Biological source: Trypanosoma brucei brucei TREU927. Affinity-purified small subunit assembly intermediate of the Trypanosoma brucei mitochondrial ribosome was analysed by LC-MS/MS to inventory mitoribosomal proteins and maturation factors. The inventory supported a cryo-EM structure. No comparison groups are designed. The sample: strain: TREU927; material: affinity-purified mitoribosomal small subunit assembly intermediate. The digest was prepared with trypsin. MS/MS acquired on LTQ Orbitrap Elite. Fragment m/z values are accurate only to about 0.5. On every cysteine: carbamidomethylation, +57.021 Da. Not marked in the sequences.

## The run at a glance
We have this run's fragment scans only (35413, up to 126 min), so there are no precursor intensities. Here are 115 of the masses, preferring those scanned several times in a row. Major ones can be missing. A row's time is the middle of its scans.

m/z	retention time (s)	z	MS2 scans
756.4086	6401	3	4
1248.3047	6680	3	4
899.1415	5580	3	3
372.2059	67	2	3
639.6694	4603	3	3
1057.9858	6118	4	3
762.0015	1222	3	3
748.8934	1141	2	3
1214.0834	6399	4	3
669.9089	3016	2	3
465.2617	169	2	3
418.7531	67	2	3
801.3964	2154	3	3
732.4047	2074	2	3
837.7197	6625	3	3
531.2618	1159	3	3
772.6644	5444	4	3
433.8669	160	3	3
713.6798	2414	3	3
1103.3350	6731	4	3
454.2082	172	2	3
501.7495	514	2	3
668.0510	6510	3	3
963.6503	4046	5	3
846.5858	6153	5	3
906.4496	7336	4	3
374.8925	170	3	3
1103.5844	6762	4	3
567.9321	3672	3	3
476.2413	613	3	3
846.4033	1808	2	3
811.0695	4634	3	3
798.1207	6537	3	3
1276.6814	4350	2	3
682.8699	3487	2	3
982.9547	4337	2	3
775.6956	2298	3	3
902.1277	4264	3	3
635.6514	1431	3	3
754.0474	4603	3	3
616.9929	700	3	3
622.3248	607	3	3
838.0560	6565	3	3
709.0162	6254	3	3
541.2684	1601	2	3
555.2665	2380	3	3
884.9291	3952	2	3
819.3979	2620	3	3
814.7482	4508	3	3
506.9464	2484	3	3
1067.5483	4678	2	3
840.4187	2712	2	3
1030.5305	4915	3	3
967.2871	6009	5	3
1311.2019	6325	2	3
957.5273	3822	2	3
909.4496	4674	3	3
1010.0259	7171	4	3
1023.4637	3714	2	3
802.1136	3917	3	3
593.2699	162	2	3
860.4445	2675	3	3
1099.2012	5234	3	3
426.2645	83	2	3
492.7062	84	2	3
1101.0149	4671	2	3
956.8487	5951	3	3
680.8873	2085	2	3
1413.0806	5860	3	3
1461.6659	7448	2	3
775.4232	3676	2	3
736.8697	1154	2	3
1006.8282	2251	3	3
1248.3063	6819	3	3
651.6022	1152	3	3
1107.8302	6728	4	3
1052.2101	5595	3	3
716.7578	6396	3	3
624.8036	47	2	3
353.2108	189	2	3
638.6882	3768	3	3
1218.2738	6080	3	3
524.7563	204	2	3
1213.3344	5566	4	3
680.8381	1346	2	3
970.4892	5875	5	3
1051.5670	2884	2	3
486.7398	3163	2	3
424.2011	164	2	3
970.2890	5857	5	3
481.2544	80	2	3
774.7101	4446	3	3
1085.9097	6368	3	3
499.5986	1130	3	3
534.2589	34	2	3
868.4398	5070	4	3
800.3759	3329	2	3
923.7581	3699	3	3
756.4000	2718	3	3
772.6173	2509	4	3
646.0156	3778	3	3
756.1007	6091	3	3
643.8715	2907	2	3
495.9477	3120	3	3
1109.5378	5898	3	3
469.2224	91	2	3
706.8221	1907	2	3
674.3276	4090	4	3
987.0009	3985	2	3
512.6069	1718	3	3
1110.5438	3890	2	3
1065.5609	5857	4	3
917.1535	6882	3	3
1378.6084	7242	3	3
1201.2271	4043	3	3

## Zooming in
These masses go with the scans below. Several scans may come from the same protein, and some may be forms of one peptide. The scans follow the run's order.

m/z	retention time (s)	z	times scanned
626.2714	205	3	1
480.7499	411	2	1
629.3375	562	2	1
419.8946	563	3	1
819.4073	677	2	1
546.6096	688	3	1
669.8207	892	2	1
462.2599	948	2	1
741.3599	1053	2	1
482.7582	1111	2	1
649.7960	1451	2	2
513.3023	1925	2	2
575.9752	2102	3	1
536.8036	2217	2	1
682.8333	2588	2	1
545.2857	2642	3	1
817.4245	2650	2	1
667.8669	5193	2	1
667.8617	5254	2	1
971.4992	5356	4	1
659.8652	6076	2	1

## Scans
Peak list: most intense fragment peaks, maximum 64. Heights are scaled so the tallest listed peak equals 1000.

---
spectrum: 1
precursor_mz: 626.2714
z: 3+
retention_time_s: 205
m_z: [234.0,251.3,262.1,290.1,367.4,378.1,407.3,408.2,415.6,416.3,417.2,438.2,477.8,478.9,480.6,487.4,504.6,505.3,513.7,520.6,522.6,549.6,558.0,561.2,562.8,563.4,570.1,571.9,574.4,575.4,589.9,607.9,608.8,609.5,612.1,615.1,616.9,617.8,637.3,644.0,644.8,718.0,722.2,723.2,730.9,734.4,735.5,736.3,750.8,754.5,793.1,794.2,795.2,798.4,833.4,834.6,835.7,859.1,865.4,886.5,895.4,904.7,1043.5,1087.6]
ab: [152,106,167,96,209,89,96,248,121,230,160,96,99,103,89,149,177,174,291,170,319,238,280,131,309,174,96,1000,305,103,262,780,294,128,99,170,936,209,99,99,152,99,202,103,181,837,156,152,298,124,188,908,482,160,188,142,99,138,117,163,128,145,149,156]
Best hit: CESGHKGDTAVCSAPGDK at M+1
Conf.: near certain, 99%
Identified fragments:
y2 or a2	262.1
b2	290.1
y4	416.3
y5	487.4
b10^2	522.6
y11^2	561.2
b11-H2O^2	562.8
b11^2	571.9
y6	574.4
y6 isotope	575.4
y14^2 or b14-H2O^2	722.2
b14^2	730.9
y7	734.4
y7 isotope	735.5
y15^2	750.8
y16^2	794.2
y8	833.4
b17^2	865.4
y9	904.7
b10	1043.5

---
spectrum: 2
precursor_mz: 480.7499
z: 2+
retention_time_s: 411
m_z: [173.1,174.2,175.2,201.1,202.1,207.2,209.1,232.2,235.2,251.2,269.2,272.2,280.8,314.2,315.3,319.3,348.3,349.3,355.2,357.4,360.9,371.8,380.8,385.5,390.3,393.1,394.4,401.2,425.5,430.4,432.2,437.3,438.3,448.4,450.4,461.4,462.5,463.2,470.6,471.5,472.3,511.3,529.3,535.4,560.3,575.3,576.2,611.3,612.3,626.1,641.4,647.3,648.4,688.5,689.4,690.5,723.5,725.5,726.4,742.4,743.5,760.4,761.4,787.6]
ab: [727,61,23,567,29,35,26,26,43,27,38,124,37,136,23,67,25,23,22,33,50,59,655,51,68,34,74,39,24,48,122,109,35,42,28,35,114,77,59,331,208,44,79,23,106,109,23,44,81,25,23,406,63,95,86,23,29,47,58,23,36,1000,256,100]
Best hit: TVLSQCPR
Conf.: near certain, 99%
Identified fragments:
a2	173.1
y1	175.2
b2	201.1
y2	272.2
b3	314.2
y6^2	380.8
b4	401.2
y3	432.2
precursor-H2O^2	471.5
b5-H2O	511.3
b5	529.3
y4	560.3
y5	647.3
y5 isotope	648.4
y6-H2O	742.4
y6	760.4
y6 isotope	761.4

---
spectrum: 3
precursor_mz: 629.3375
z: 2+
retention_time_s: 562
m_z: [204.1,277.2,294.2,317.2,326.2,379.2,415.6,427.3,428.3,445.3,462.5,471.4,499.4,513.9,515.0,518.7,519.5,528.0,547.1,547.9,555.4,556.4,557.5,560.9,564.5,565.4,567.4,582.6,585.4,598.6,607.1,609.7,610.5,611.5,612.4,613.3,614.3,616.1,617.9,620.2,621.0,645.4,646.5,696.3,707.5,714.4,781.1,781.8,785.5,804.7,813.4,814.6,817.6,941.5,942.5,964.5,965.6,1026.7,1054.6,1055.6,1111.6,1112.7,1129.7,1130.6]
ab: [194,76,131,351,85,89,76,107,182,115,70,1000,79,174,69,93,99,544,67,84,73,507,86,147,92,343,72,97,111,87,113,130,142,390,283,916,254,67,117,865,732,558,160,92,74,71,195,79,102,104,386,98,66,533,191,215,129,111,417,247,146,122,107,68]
Best hit: HRFGDTVQLGK
Conf.: near certain, 99%
Identified fragments:
y2	204.1
b2-NH3	277.2
b2	294.2
y3	317.2
y4-H2O	427.3
y4-NH3	428.3
y4	445.3
b8^2	471.4
b9^2	528.0
b10^2	556.4
y10^2	560.9
b5	613.3
b5 isotope	614.3
precursor-H2O^2	620.2
y6	645.4
y6 isotope	646.5
b6-H2O	696.3
b6	714.4
b7	813.4
b7 isotope	814.6
y8	817.6
b8	941.5
b8 isotope	942.5
y9	964.5
y9 isotope	965.6
b9	1054.6
b9 isotope	1055.6
b10	1111.6
b10 isotope	1112.7

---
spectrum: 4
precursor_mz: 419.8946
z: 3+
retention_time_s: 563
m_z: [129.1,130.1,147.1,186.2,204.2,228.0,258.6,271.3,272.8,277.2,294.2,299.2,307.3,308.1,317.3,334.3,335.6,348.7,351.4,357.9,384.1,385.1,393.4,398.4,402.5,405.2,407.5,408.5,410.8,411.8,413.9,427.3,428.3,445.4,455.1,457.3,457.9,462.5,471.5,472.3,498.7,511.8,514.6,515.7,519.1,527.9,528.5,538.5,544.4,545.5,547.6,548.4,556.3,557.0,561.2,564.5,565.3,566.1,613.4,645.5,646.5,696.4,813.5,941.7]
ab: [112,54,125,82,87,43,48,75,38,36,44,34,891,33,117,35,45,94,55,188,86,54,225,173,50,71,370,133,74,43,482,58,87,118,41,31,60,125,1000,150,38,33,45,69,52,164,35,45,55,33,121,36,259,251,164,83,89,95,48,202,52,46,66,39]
The same neutral mass as scan 3, in a different charge state and at about the same time. Shared peaks include scan 3's b8^2, b9^2, b10^2, y2, y3, y4, y6 and y10^2.
Best hit: HRFGDTVQLGK
Conf.: near certain, 99%
Identified fragments:
y1-H2O	129.1
y1	147.1
y2-H2O	186.2
y2	204.2
y5^2	272.8
b2-NH3	277.2
b2	294.2
y3-H2O	299.2
b5^2	307.3
y3	317.3
b6^2	357.9
b7-H2O^2	398.4
b7^2	407.5
precursor-H2O^3	413.9
y4-NH3	428.3
y4	445.4
b8-H2O^2	462.5
b8^2	471.5
b9^2	527.9
y5	544.4
b10-H2O^2	547.6
b10^2	556.3
y10^2	561.2
b5	613.4
y6	645.5
y6 isotope	646.5
b6-H2O	696.4
b7	813.5

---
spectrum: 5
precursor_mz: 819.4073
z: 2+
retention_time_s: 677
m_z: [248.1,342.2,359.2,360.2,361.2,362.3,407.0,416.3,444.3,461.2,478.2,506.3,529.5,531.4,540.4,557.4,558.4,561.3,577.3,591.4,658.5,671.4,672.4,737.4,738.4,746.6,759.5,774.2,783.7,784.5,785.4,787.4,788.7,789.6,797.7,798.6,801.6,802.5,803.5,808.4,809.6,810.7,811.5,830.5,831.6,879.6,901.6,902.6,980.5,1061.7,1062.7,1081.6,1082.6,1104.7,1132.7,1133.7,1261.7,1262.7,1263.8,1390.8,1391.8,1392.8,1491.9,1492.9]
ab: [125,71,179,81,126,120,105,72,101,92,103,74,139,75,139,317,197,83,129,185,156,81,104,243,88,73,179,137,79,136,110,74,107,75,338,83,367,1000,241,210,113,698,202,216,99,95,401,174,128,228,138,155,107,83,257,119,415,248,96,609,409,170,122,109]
Best hit: RSTVITTAACAEETK
Conf.: near certain, 99%
Identified fragments:
y2	248.1
a4	416.3
b4	444.3
y4	506.3
a5	529.5
b10^2	531.4
b5-NH3	540.4
b5	557.4
y5	577.3
b6	658.5
y6	737.4
y6 isotope	738.4
b14^2	746.6
b7	759.5
y7	808.4
y7 isotope	809.6
precursor-H2O^2	810.7
b8	830.5
b8 isotope	831.6
y8	879.6
b9	901.6
b9 isotope	902.6
y9	980.5
b10	1061.7
b10 isotope	1062.7
y10	1081.6
y10 isotope	1082.6
a11	1104.7
b11	1132.7
b11 isotope	1133.7
b12	1261.7
b12 isotope	1262.7
b13	1390.8
b13 isotope	1391.8
b14	1491.9
b14 isotope	1492.9

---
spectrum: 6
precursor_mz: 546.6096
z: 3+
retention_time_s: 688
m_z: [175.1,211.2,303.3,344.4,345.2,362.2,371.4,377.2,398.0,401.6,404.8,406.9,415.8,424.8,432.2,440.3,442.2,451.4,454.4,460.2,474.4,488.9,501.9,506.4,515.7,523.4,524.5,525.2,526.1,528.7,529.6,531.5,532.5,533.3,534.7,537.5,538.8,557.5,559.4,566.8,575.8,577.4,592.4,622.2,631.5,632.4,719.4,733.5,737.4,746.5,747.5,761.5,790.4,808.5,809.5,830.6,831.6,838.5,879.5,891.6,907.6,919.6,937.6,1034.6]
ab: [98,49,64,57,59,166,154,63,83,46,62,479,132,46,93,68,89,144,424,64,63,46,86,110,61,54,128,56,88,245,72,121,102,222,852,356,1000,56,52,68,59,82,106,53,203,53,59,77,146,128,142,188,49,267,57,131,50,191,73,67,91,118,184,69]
The same neutral mass as scan 5, in a different charge state and at about the same time. Shared peaks include that scan's b8, b10^2, b14^2, y4, y5, y6, y7 and y8.
Best hit: RSTVITTAACAEETK
Conf.: near certain, 99%
Identified fragments:
b3	345.2
b7-H2O^2	371.4
y3	377.2
y7^2	404.8
b8-H2O^2	406.9
b8^2	415.8
y8^2	440.3
b9^2	451.4
y4	506.4
b10^2	531.5
b5	557.5
y5-H2O	559.4
b11^2	566.8
y5	577.4
b12^2	631.5
y6-H2O	719.4
y6	737.4
b14^2	746.5
y7-H2O	790.4
y7	808.5
y7 isotope	809.5
b8	830.6
b8 isotope	831.6
y8	879.5

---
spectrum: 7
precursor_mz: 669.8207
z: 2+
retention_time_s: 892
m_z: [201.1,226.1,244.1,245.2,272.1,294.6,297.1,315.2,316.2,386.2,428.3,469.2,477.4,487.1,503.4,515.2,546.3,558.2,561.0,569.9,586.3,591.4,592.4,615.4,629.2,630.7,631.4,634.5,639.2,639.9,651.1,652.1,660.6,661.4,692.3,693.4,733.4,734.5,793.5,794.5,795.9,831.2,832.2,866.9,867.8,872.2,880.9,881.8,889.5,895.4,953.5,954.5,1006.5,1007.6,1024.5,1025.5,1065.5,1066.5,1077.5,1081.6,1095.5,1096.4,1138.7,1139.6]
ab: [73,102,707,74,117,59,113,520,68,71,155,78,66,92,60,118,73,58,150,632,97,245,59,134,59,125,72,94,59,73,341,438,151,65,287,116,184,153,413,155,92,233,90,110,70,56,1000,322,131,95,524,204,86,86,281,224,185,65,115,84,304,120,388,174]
Best hit: AEGGACTTYLAPK
Conf.: near certain, 99%
Identified fragments:
b2	201.1
y2-H2O	226.1
y2	244.1
b4-H2O	297.1
y3 or b4	315.2
b5	386.2
y4	428.3
y8^2	477.4
b6	546.3
y11^2	569.9
y5	591.4
y5 isotope	592.4
b7-H2O	629.2
y12^2	634.5
precursor-H2O^2	660.6
y6	692.3
y6 isotope	693.4
y7	793.5
y7 isotope	794.5
y8	953.5
y8 isotope	954.5
b10 or y9	1024.5
b11-H2O	1077.5
y10	1081.6
b11	1095.5
b11 isotope	1096.4
y11	1138.7
y11 isotope	1139.6

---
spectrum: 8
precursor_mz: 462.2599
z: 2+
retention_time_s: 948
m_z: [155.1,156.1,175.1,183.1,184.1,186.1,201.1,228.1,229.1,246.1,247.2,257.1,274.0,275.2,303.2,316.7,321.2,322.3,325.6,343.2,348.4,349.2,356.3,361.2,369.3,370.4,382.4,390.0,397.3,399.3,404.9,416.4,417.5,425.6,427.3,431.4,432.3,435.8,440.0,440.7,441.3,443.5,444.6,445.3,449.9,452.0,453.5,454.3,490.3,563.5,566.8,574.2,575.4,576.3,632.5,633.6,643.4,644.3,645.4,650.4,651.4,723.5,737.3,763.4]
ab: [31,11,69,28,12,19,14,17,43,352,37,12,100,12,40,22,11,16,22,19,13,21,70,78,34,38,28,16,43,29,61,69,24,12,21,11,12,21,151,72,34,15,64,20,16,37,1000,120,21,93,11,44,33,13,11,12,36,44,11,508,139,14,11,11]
Best hit: CLSFLKR
Conf.: very likely, 95%
Identified fragments:
y1	175.1
a2	246.1
b2	274.0
y2	303.2
b3	361.2
y3-NH3	399.3
y3	416.4
y3 isotope	417.5
precursor-H2O^2	453.5
b4-H2O	490.3
y4	563.5
y5	650.4
y5 isotope	651.4

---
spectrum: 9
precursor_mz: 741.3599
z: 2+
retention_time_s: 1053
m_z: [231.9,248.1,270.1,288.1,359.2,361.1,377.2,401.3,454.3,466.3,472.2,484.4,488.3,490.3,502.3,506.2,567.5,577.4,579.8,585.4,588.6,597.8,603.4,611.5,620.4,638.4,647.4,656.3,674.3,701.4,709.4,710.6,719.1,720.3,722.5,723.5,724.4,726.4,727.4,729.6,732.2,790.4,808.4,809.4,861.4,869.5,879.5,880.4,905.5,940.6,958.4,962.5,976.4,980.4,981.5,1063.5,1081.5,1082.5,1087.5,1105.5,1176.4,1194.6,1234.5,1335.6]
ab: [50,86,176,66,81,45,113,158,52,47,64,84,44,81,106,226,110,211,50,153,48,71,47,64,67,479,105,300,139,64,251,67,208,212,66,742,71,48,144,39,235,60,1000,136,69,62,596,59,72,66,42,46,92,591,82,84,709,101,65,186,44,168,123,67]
Relative to scan 5, this peptide measures about 156.09 Da lighter. Recurring here: that scan's y2, y4, y5, y7, y8, y9 and y10. Moved by the same mass: that scan's b4 to 288.1 (b3 here), b5 to 401.3 (b4 here), b6 to 502.3 (b5 here), b7 to 603.4 (b6 here), b8 to 674.3 (b7 here).
Best hit: STVITTAACAEETK
Conf.: near certain, 99%
Identified fragments:
y2	248.1
b3-H2O	270.1
b3	288.1
y3-H2O	359.2
y3	377.2
b4	401.3
b5-H2O	484.4
y4-H2O	488.3
b5	502.3
y4	506.2
y5	577.4
b6-H2O	585.4
y11^2	597.8
b6	603.4
y12-H2O^2	638.4
y12^2	647.4
b7-H2O	656.3
b7	674.3
y6-NH3	720.3
b8-H2O	727.4
precursor-H2O^2	732.2
y7-H2O	790.4
y7	808.4
y7 isotope	809.4
y8-H2O	861.4
y8	879.5
y8 isotope	880.4
b9	905.5
b10-H2O	958.4
y9-H2O	962.5
b10	976.4
y9	980.4
y9 isotope	981.5
y10-H2O	1063.5
y10	1081.5
y10 isotope	1082.5
b11-H2O	1087.5
b11	1105.5
y11	1194.6
b12	1234.5
b13	1335.6

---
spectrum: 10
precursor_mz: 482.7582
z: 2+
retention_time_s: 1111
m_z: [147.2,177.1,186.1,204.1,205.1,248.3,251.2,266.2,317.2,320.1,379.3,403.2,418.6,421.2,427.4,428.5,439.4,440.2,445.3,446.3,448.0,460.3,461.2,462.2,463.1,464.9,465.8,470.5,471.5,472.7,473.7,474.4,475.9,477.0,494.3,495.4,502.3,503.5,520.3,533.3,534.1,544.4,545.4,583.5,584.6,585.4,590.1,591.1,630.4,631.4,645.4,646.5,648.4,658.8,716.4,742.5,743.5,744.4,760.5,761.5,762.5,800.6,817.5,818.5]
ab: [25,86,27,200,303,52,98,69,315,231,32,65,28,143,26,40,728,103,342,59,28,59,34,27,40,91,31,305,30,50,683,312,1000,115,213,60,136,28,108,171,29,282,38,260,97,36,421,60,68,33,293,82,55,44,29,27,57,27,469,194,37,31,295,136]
Relative to scan 3, the neutral mass is about 293.16 Da lighter. Shared peaks include scan 3's y2, y3, y4, y6 and y8. Moved by the same mass: scan 3's b5 to 320.1 (b3 here), b6 to 421.2 (b4 here), b7 to 520.3 (b5 here), b8 to 648.4 (b6 here).
Best hit: FGDTVQLGK
Conf.: near certain, 99%
Identified fragments:
y1	147.2
a2	177.1
y2-H2O	186.1
y2	204.1
b2	205.1
y3	317.2
b3	320.1
b4-H2O	403.2
b4	421.2
y4	445.3
y4 isotope	446.3
precursor-H2O^2	473.7
b5-H2O	502.3
b5-H2O isotope	503.5
b5	520.3
y5	544.4
y5 isotope	545.4
b6-H2O	630.4
y6	645.4
y6 isotope	646.5
b6	648.4
y7-H2O	742.5
y7	760.5
y8	817.5
y8 isotope	818.5

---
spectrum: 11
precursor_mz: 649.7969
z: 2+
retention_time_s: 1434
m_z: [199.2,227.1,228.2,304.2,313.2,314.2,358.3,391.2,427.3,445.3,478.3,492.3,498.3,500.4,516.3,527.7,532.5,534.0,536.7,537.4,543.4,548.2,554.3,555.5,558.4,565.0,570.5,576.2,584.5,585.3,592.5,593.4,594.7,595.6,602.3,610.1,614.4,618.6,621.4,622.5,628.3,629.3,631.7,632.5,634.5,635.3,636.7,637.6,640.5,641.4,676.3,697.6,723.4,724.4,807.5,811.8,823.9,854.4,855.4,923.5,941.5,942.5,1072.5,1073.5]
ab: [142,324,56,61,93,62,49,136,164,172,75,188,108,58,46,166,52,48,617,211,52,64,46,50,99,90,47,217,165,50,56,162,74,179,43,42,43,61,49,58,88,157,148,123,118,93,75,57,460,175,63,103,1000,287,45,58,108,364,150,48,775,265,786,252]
Best hit: ILMSMACTSER
Conf.: near certain, 99%
Identified fragments:
a2	199.2
b2	227.1
y2	304.2
b3	358.3
y3	391.2
b4-H2O	427.3
b4	445.3
y4	492.3
y9^2	536.7
b5-H2O	558.4
y10-H2O^2	584.5
y10^2	593.4
b6-H2O	629.3
precursor-H2O^2	640.5
y6	723.4
y6 isotope	724.4
b7	807.5
y7	854.4
y7 isotope	855.4
y8-H2O	923.5
y8	941.5
y8 isotope	942.5
y9	1072.5
y9 isotope	1073.5

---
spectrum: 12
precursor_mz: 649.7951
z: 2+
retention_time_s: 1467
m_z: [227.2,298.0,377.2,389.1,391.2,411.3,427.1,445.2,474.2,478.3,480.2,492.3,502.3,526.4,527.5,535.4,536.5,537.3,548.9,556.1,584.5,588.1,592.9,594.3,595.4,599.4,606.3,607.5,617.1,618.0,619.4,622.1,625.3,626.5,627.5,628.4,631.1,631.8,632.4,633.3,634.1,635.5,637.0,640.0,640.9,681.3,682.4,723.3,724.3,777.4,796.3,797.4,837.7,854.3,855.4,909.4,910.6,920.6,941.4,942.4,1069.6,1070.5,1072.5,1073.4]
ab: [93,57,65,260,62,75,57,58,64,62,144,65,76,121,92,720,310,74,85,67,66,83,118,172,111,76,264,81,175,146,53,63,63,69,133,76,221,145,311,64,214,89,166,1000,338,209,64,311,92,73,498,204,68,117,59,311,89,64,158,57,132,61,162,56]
The same precursor as scan 11. Recurring here: that scan's b2, b4, y3, y4, y6, y7, y8 and y9.
Best hit: ILMSMACTSER
Conf.: near certain, 99%
Identified fragments:
b2	227.2
y3	391.2
b4-H2O	427.1
b4	445.2
y4-H2O	474.2
y4	492.3
a6	619.4
y6	723.3
y6 isotope	724.3
y7	854.3
y7 isotope	855.4
y8	941.4
y8 isotope	942.4
y9	1072.5
y9 isotope	1073.4

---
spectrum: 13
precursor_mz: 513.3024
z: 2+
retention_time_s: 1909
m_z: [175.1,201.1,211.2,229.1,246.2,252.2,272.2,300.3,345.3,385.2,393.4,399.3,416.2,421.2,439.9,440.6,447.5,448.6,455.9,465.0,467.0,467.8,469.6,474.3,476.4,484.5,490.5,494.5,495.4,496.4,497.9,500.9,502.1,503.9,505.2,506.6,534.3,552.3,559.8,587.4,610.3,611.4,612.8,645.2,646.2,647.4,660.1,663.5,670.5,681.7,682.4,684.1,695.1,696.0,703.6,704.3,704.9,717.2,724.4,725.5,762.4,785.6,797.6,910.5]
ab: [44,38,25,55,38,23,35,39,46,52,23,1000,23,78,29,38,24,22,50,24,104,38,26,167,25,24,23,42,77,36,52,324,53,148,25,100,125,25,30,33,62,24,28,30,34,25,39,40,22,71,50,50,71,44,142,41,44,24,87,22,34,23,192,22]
Best hit: EVPLIEVAR
Conf.: near certain, 99%
Identified fragments:
y1	175.1
a2	201.1
b2-H2O	211.2
y2	246.2
y3	345.3
y7^2	399.3
b4-H2O	421.2
y4	474.3
b5-H2O	534.3
b5	552.3
y5	587.4
b6-H2O	663.5
b7-H2O	762.4
y7	797.6

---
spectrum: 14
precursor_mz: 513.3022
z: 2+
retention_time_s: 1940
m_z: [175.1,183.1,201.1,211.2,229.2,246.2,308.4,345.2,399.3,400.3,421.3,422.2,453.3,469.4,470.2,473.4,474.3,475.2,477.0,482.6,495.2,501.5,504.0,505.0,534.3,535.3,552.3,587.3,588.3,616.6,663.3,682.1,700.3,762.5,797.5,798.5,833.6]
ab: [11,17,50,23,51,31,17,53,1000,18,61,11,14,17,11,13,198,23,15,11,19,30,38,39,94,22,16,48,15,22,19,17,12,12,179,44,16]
The same precursor as scan 13. Shared peaks include scan 13's b5, y1, y2, y3, y4, y5, y7 and y7^2.
Best hit: EVPLIEVAR
Conf.: near certain, 99%
Identified fragments:
y1	175.1
a2	201.1
b2-H2O	211.2
y2	246.2
y3	345.2
y7^2	399.3
b4-H2O	421.3
b4-H2O isotope	422.2
y4	474.3
y4 isotope	475.2
b5-H2O	534.3
b5	552.3
y5	587.3
y5 isotope	588.3
y7	797.5
y7 isotope	798.5

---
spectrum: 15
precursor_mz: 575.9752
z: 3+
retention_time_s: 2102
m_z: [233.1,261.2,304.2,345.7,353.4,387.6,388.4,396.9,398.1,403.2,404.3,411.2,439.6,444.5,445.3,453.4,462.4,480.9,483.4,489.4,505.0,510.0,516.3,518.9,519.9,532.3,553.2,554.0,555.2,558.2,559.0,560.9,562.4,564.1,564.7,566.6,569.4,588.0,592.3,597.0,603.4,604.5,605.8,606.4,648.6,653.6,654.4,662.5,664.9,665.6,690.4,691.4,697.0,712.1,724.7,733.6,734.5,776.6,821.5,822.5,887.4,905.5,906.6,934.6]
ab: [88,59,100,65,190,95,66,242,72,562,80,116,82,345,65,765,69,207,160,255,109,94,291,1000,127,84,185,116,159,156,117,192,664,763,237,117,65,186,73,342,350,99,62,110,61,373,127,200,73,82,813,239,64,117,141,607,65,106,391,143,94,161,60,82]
Best hit: LFHGHISLMSSIVER
Conf.: near certain, 99%
Identified fragments:
a2	233.1
b2	261.2
y2	304.2
y6^2	345.7
b6^2	353.4
b7^2	396.9
y3	403.2
y3 isotope	404.3
y7^2	411.2
b8-H2O^2	444.5
b8^2	453.4
b9-H2O^2	510.0
y4	516.3
b9^2	518.9
b10^2	562.4
b5	592.3
b11-H2O^2	597.0
y5	603.4
y5 isotope	604.5
b11^2	605.8
b12-H2O^2	653.6
b12^2	662.5
y12^2	664.9
y6	690.4
y6 isotope	691.4
b13^2	712.1
y13^2	733.6
b14^2	776.6
y7	821.5
y7 isotope	822.5
b8	905.5
b8 isotope	906.6
y8	934.6

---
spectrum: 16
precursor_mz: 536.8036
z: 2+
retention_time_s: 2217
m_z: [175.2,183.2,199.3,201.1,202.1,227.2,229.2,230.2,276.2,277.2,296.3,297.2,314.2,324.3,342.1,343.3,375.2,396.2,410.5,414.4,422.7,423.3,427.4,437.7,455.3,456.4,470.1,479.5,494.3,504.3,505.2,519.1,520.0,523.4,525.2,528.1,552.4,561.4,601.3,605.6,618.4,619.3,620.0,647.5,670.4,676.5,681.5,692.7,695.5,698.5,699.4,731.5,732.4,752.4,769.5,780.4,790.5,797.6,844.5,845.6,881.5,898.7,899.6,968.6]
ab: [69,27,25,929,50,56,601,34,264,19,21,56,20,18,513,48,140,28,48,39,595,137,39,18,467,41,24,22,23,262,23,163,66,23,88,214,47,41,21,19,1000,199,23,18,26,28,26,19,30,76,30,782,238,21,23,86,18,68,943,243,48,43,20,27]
Best hit: DILLNEVTR
Conf.: near certain, 99%
Identified fragments:
y1	175.2
a2	201.1
b2	229.2
y2	276.2
a3	314.2
b3-H2O	324.3
b3	342.1
y3	375.2
y7^2	422.7
a4	427.4
b4	455.3
b4 isotope	456.4
y4	504.3
y4 isotope	505.2
precursor-H2O^2	528.1
b5-NH3	552.4
y5-NH3	601.3
y5	618.4
y5 isotope	619.3
a6	670.4
b6-NH3	681.5
b6	698.5
b6 isotope	699.4
y6	731.5
y6 isotope	732.4
a7	769.5
b7-NH3	780.4
b7	797.6
y7	844.5
y7 isotope	845.6
b8-NH3	881.5
b8	898.7
b8 isotope	899.6

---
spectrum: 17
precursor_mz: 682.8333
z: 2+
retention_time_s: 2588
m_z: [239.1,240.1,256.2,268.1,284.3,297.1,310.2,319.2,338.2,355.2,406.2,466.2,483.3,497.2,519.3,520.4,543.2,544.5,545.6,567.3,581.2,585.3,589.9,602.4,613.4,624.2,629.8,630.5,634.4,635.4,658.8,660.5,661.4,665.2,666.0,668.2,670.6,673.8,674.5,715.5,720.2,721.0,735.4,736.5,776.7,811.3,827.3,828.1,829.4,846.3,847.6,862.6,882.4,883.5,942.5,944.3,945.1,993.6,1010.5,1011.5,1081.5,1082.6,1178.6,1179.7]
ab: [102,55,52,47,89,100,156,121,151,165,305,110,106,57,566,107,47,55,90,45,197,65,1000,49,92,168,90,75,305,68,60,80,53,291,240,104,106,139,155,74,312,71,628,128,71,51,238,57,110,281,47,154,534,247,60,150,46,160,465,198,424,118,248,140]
Best hit: WPAQFTDLSGSR
Conf.: near certain, 99%
Identified fragments:
a2	256.2
b2	284.3
y3	319.2
b3	355.2
y4	406.2
b4-NH3	466.2
b4	483.3
y5	519.3
y5 isotope	520.4
y11^2	589.9
a5	602.4
b5-NH3	613.4
b5	630.5
y6	634.4
y6 isotope	635.4
precursor-H2O^2	673.8
y7	735.4
y7 isotope	736.5
b7-NH3	829.4
b7	846.3
y8	882.4
y8 isotope	883.5
b8-NH3	942.5
y9	1010.5
y9 isotope	1011.5
y10	1081.5
y10 isotope	1082.6
y11	1178.6
y11 isotope	1179.7

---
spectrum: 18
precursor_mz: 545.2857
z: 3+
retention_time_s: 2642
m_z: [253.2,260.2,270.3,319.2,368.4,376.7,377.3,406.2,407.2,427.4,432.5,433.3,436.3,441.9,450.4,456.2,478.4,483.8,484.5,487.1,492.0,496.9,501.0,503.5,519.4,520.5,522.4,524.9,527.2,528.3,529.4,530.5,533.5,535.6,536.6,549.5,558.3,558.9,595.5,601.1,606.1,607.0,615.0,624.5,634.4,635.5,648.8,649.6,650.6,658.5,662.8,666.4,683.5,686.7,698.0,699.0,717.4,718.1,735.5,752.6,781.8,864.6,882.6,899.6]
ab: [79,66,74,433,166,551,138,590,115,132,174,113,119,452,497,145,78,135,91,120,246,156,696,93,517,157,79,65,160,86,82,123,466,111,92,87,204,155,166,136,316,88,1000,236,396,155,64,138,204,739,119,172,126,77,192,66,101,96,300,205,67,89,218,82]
Relative to scan 17, this peptide measures about 269.18 Da heavier. Recurring here: scan 17's y3, y4, y5, y6, y7 and y8. Shifted by that mass: that scan's b3 to 624.5 (b5 here), b4 to 752.6 (b6 here), b5 to 899.6 (b7 here).
Best hit: LRWPAQFTDLSGSR
Conf.: near certain, 99%
Identified fragments:
b2-NH3	253.2
y5^2	260.2
b2	270.3
y3	319.2
y7^2	368.4
b6^2	376.7
y4	406.2
y4 isotope	407.2
y8^2	441.9
b7^2	450.4
b8-H2O^2	492.0
b8^2	501.0
y5	519.4
y5 isotope	520.5
b9-H2O^2	549.5
b9^2	558.3
b10-H2O^2	606.1
b10^2	615.0
b5	624.5
y6	634.4
y6 isotope	635.5
b11-H2O^2	649.6
b11^2	658.5
y7	735.5
b6	752.6
y8	882.6
b7	899.6

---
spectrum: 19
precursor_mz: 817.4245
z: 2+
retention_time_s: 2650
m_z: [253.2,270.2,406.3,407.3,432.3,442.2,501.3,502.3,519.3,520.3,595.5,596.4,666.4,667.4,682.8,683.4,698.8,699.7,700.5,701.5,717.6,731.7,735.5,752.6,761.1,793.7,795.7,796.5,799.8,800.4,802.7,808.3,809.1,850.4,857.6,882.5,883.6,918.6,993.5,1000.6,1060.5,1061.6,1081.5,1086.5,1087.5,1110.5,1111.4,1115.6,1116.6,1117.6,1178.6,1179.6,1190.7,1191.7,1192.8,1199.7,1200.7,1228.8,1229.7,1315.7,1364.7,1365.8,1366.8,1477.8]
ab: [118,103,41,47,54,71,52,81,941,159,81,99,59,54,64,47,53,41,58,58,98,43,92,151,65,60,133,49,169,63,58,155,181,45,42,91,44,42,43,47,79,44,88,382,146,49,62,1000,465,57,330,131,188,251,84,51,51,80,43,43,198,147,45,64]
The same neutral mass as scan 18, at another charge and at about the same time. Recurring here: that scan's b2, b6, y4, y5 and y8.
Best hit: LRWPAQFTDLSGSR
Conf.: near certain, 99%
Identified fragments:
b2-NH3	253.2
b2	270.2
y4	406.3
y5-H2O	501.3
y5-NH3	502.3
y5	519.3
y5 isotope	520.3
a5	596.4
y12^2	682.8
b6-NH3 or y7	735.5
b6	752.6
y13^2	761.1
precursor-H2O^2	808.3
y8	882.5
y8 isotope	883.6
y9-NH3	993.5
b8	1000.6
y10	1081.5
b9	1115.6
b9 isotope	1116.6
y11	1178.6
y11 isotope	1179.6
b10	1228.8
b10 isotope	1229.7
b11	1315.7
y12	1364.7
y12 isotope	1365.8

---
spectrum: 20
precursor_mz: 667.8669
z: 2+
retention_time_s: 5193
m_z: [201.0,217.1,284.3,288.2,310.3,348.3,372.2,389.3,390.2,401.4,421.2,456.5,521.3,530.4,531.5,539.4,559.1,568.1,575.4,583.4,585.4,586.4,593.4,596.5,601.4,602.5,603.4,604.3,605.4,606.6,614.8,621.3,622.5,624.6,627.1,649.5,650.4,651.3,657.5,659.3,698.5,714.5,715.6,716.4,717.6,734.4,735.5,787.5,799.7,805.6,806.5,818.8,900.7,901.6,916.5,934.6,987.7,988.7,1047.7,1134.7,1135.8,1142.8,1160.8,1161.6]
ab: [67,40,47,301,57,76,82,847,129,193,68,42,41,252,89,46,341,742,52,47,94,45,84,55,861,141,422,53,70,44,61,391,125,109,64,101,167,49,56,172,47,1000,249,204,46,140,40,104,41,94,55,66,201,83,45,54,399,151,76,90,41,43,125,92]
Best hit: SLM[+15.9949]SWIAELLR
Conf.: very likely, 90%
Identified fragments:
y2	288.2
b3	348.3
y3	401.4
y4	530.4
y4 isotope	531.5
y9-H2O^2	559.1
y9^2	568.1
y5-H2O	583.4
y5	601.4
y5 isotope	602.5
b5-H2O	603.4
b5-H2O isotope	604.3
b5	621.3
b5 isotope	622.5
y10^2	624.6
precursor-H2O^2	659.3
y6	714.5
y6 isotope	715.6
b6	734.4
b6 isotope	735.5
b7-H2O	787.5
y7	900.7
y7 isotope	901.6
b8-H2O	916.5
b8	934.6
y8	987.7
y8 isotope	988.7
b9	1047.7
y9	1134.7
y9 isotope	1135.8
b10-H2O	1142.8
b10	1160.8
b10 isotope	1161.6

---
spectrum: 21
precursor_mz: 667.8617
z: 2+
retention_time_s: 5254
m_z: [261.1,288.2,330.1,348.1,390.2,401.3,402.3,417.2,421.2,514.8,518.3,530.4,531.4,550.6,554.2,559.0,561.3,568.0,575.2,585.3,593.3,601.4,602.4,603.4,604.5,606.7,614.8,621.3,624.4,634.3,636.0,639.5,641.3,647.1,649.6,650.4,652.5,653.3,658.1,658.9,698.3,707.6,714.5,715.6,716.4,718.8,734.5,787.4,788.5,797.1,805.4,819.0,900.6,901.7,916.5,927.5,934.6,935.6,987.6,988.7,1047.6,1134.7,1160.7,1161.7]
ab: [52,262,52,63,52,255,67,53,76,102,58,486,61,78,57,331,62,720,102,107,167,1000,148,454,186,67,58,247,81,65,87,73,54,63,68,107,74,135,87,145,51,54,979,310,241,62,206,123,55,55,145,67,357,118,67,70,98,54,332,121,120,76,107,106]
Same precursor as scan 20. The peaks in common include scan 20's y4, y5, y6, y7, y8, y9, y9^2 and y10^2.
Best hit: SLM[+15.9949]SWIAELLR
Conf.: near certain, 99%
Identified fragments:
y2	288.2
b3-H2O	330.1
b3	348.1
y3	401.3
y3 isotope	402.3
b4-H2O	417.2
y4	530.4
y4 isotope	531.4
y9-H2O^2	559.0
y9^2	568.0
a5	593.3
y5	601.4
y5 isotope	602.4
b5-H2O	603.4
b5-H2O isotope	604.5
b5	621.3
y10^2	624.4
precursor-H2O^2	658.9
y6	714.5
y6 isotope	715.6
b6	734.5
b7-H2O	787.4
b7-H2O isotope	788.5
b7	805.4
y7	900.6
y7 isotope	901.7
b8-H2O	916.5
b8	934.6
b8 isotope	935.6
y8	987.6
y8 isotope	988.7
b9	1047.6
y9	1134.7
b10	1160.7

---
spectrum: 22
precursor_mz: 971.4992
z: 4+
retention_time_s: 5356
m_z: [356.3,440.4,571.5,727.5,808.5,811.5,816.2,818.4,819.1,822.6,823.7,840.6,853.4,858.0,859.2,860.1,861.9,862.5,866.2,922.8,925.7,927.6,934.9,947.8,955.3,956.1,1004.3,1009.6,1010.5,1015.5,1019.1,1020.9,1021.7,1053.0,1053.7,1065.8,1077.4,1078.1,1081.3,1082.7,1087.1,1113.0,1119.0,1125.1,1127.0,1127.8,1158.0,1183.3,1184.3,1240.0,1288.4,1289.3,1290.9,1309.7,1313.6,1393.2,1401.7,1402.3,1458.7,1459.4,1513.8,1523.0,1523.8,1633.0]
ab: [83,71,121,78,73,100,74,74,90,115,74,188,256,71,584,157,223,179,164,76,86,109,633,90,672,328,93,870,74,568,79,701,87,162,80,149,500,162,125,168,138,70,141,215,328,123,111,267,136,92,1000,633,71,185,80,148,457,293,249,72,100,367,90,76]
Best hit: ALLDVNTIQNPEPIIVLMWSVNEAGTHAPNHFWR
Conf.: very likely, 90%
Identified fragments:
b7	727.5
y14^2	818.4
b8-H2O	822.6
b8-H2O isotope	823.7
b8	840.6
y22^3	859.2
y15^2	861.9
b16^2	866.2
b17^2	922.8
y7	927.6
y24^3	934.9
y16^2	955.3
y26^3	1015.5
y17^2	1020.9
y27^3	1053.0
y18^2	1077.4
b19^2	1081.3
b10	1082.7
y19^2	1127.0
y20^2	1183.3
y21^2	1240.0
y22^2	1288.4
y24^2	1401.7
y25^2	1458.7

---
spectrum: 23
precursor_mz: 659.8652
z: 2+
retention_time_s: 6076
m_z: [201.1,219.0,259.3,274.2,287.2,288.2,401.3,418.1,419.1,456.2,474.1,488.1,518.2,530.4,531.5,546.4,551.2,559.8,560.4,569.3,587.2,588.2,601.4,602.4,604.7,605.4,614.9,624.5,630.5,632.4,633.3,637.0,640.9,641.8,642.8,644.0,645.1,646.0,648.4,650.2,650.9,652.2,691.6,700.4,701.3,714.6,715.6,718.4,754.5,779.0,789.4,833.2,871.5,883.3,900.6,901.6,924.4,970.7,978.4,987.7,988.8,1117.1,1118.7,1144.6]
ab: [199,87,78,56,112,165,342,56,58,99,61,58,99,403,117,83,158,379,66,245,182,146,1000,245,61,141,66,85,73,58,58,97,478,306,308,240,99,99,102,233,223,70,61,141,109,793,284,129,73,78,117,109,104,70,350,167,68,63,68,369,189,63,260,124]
Relative to scan 21, this peptide measures about 15.99 Da lighter. Recurring here: that scan's y2, y3, y4, y5, y6, y7 and y8. Shifted by that mass: scan 21's b5 to 605.4, b6 to 718.4, b7 to 789.4, b10 to 1144.6, y9 to 1118.7.
Best hit: SLMSWIAELLR
Conf.: near certain, 99%
Identified fragments:
b2	201.1
y2	288.2
y3	401.3
b4	419.1
y4	530.4
y4 isotope	531.5
y9^2	559.8
b5-H2O	587.2
y5	601.4
y5 isotope	602.4
b5	605.4
b6-H2O	700.4
y6	714.6
y6 isotope	715.6
b6	718.4
b7	789.4
y7	900.6
y7 isotope	901.6
y8-NH3	970.7
y8	987.7
y8 isotope	988.8
y9	1118.7
b10	1144.6

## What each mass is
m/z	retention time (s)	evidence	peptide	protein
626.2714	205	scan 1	CESGHKGDTAVCSAPGDK at M+1	Tb04.1D20.370
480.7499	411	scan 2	TVLSQCPR	Tb04.1D20.370
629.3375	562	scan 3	HRFGDTVQLGK	Tb04.1D20.370
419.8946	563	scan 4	HRFGDTVQLGK	Tb04.1D20.370
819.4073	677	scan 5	RSTVITTAACAEETK	Tb04.1D20.370
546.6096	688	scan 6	RSTVITTAACAEETK	Tb04.1D20.370
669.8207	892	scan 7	AEGGACTTYLAPK	Tb04.1D20.370
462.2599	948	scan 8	CLSFLKR	Tb04.1D20.370
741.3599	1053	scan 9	STVITTAACAEETK	Tb04.1D20.370
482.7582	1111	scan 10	FGDTVQLGK	Tb04.1D20.370
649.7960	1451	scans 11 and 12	ILMSMACTSER	Tb04.1D20.370
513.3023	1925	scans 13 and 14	EVPLIEVAR	Tb04.1D20.370
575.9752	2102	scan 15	LFHGHISLMSSIVER	Tb04.1D20.370
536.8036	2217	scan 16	DILLNEVTR	Tb04.1D20.370
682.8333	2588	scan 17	WPAQFTDLSGSR	Tb04.1D20.370
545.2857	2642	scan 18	LRWPAQFTDLSGSR	Tb04.1D20.370
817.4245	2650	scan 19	LRWPAQFTDLSGSR	Tb04.1D20.370
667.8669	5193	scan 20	SLM[+15.9949]SWIAELLR	Tb04.1D20.370
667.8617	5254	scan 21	SLM[+15.9949]SWIAELLR	Tb04.1D20.370
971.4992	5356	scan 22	ALLDVNTIQNPEPIIVLMWSVNEAGTHAPNHFWR	Tb04.1D20.370
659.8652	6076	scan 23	SLMSWIAELLR	Tb04.1D20.370

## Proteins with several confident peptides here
- Scans 1, 2, 3, 4, 5, 6, 7, 8, 9, 10, 11, 12, 13, 14, 15, 16, 17, 18, 19, 20, 21, 22 and 23: 16 peptides of Uncharacterized protein (Tb04.1D20.370, Q57Y20). These scans cover residues 84-96, 110-120, 124-138, 204-212, 218-226, 230-261, 272-328 and 343-371 of its 915 residues.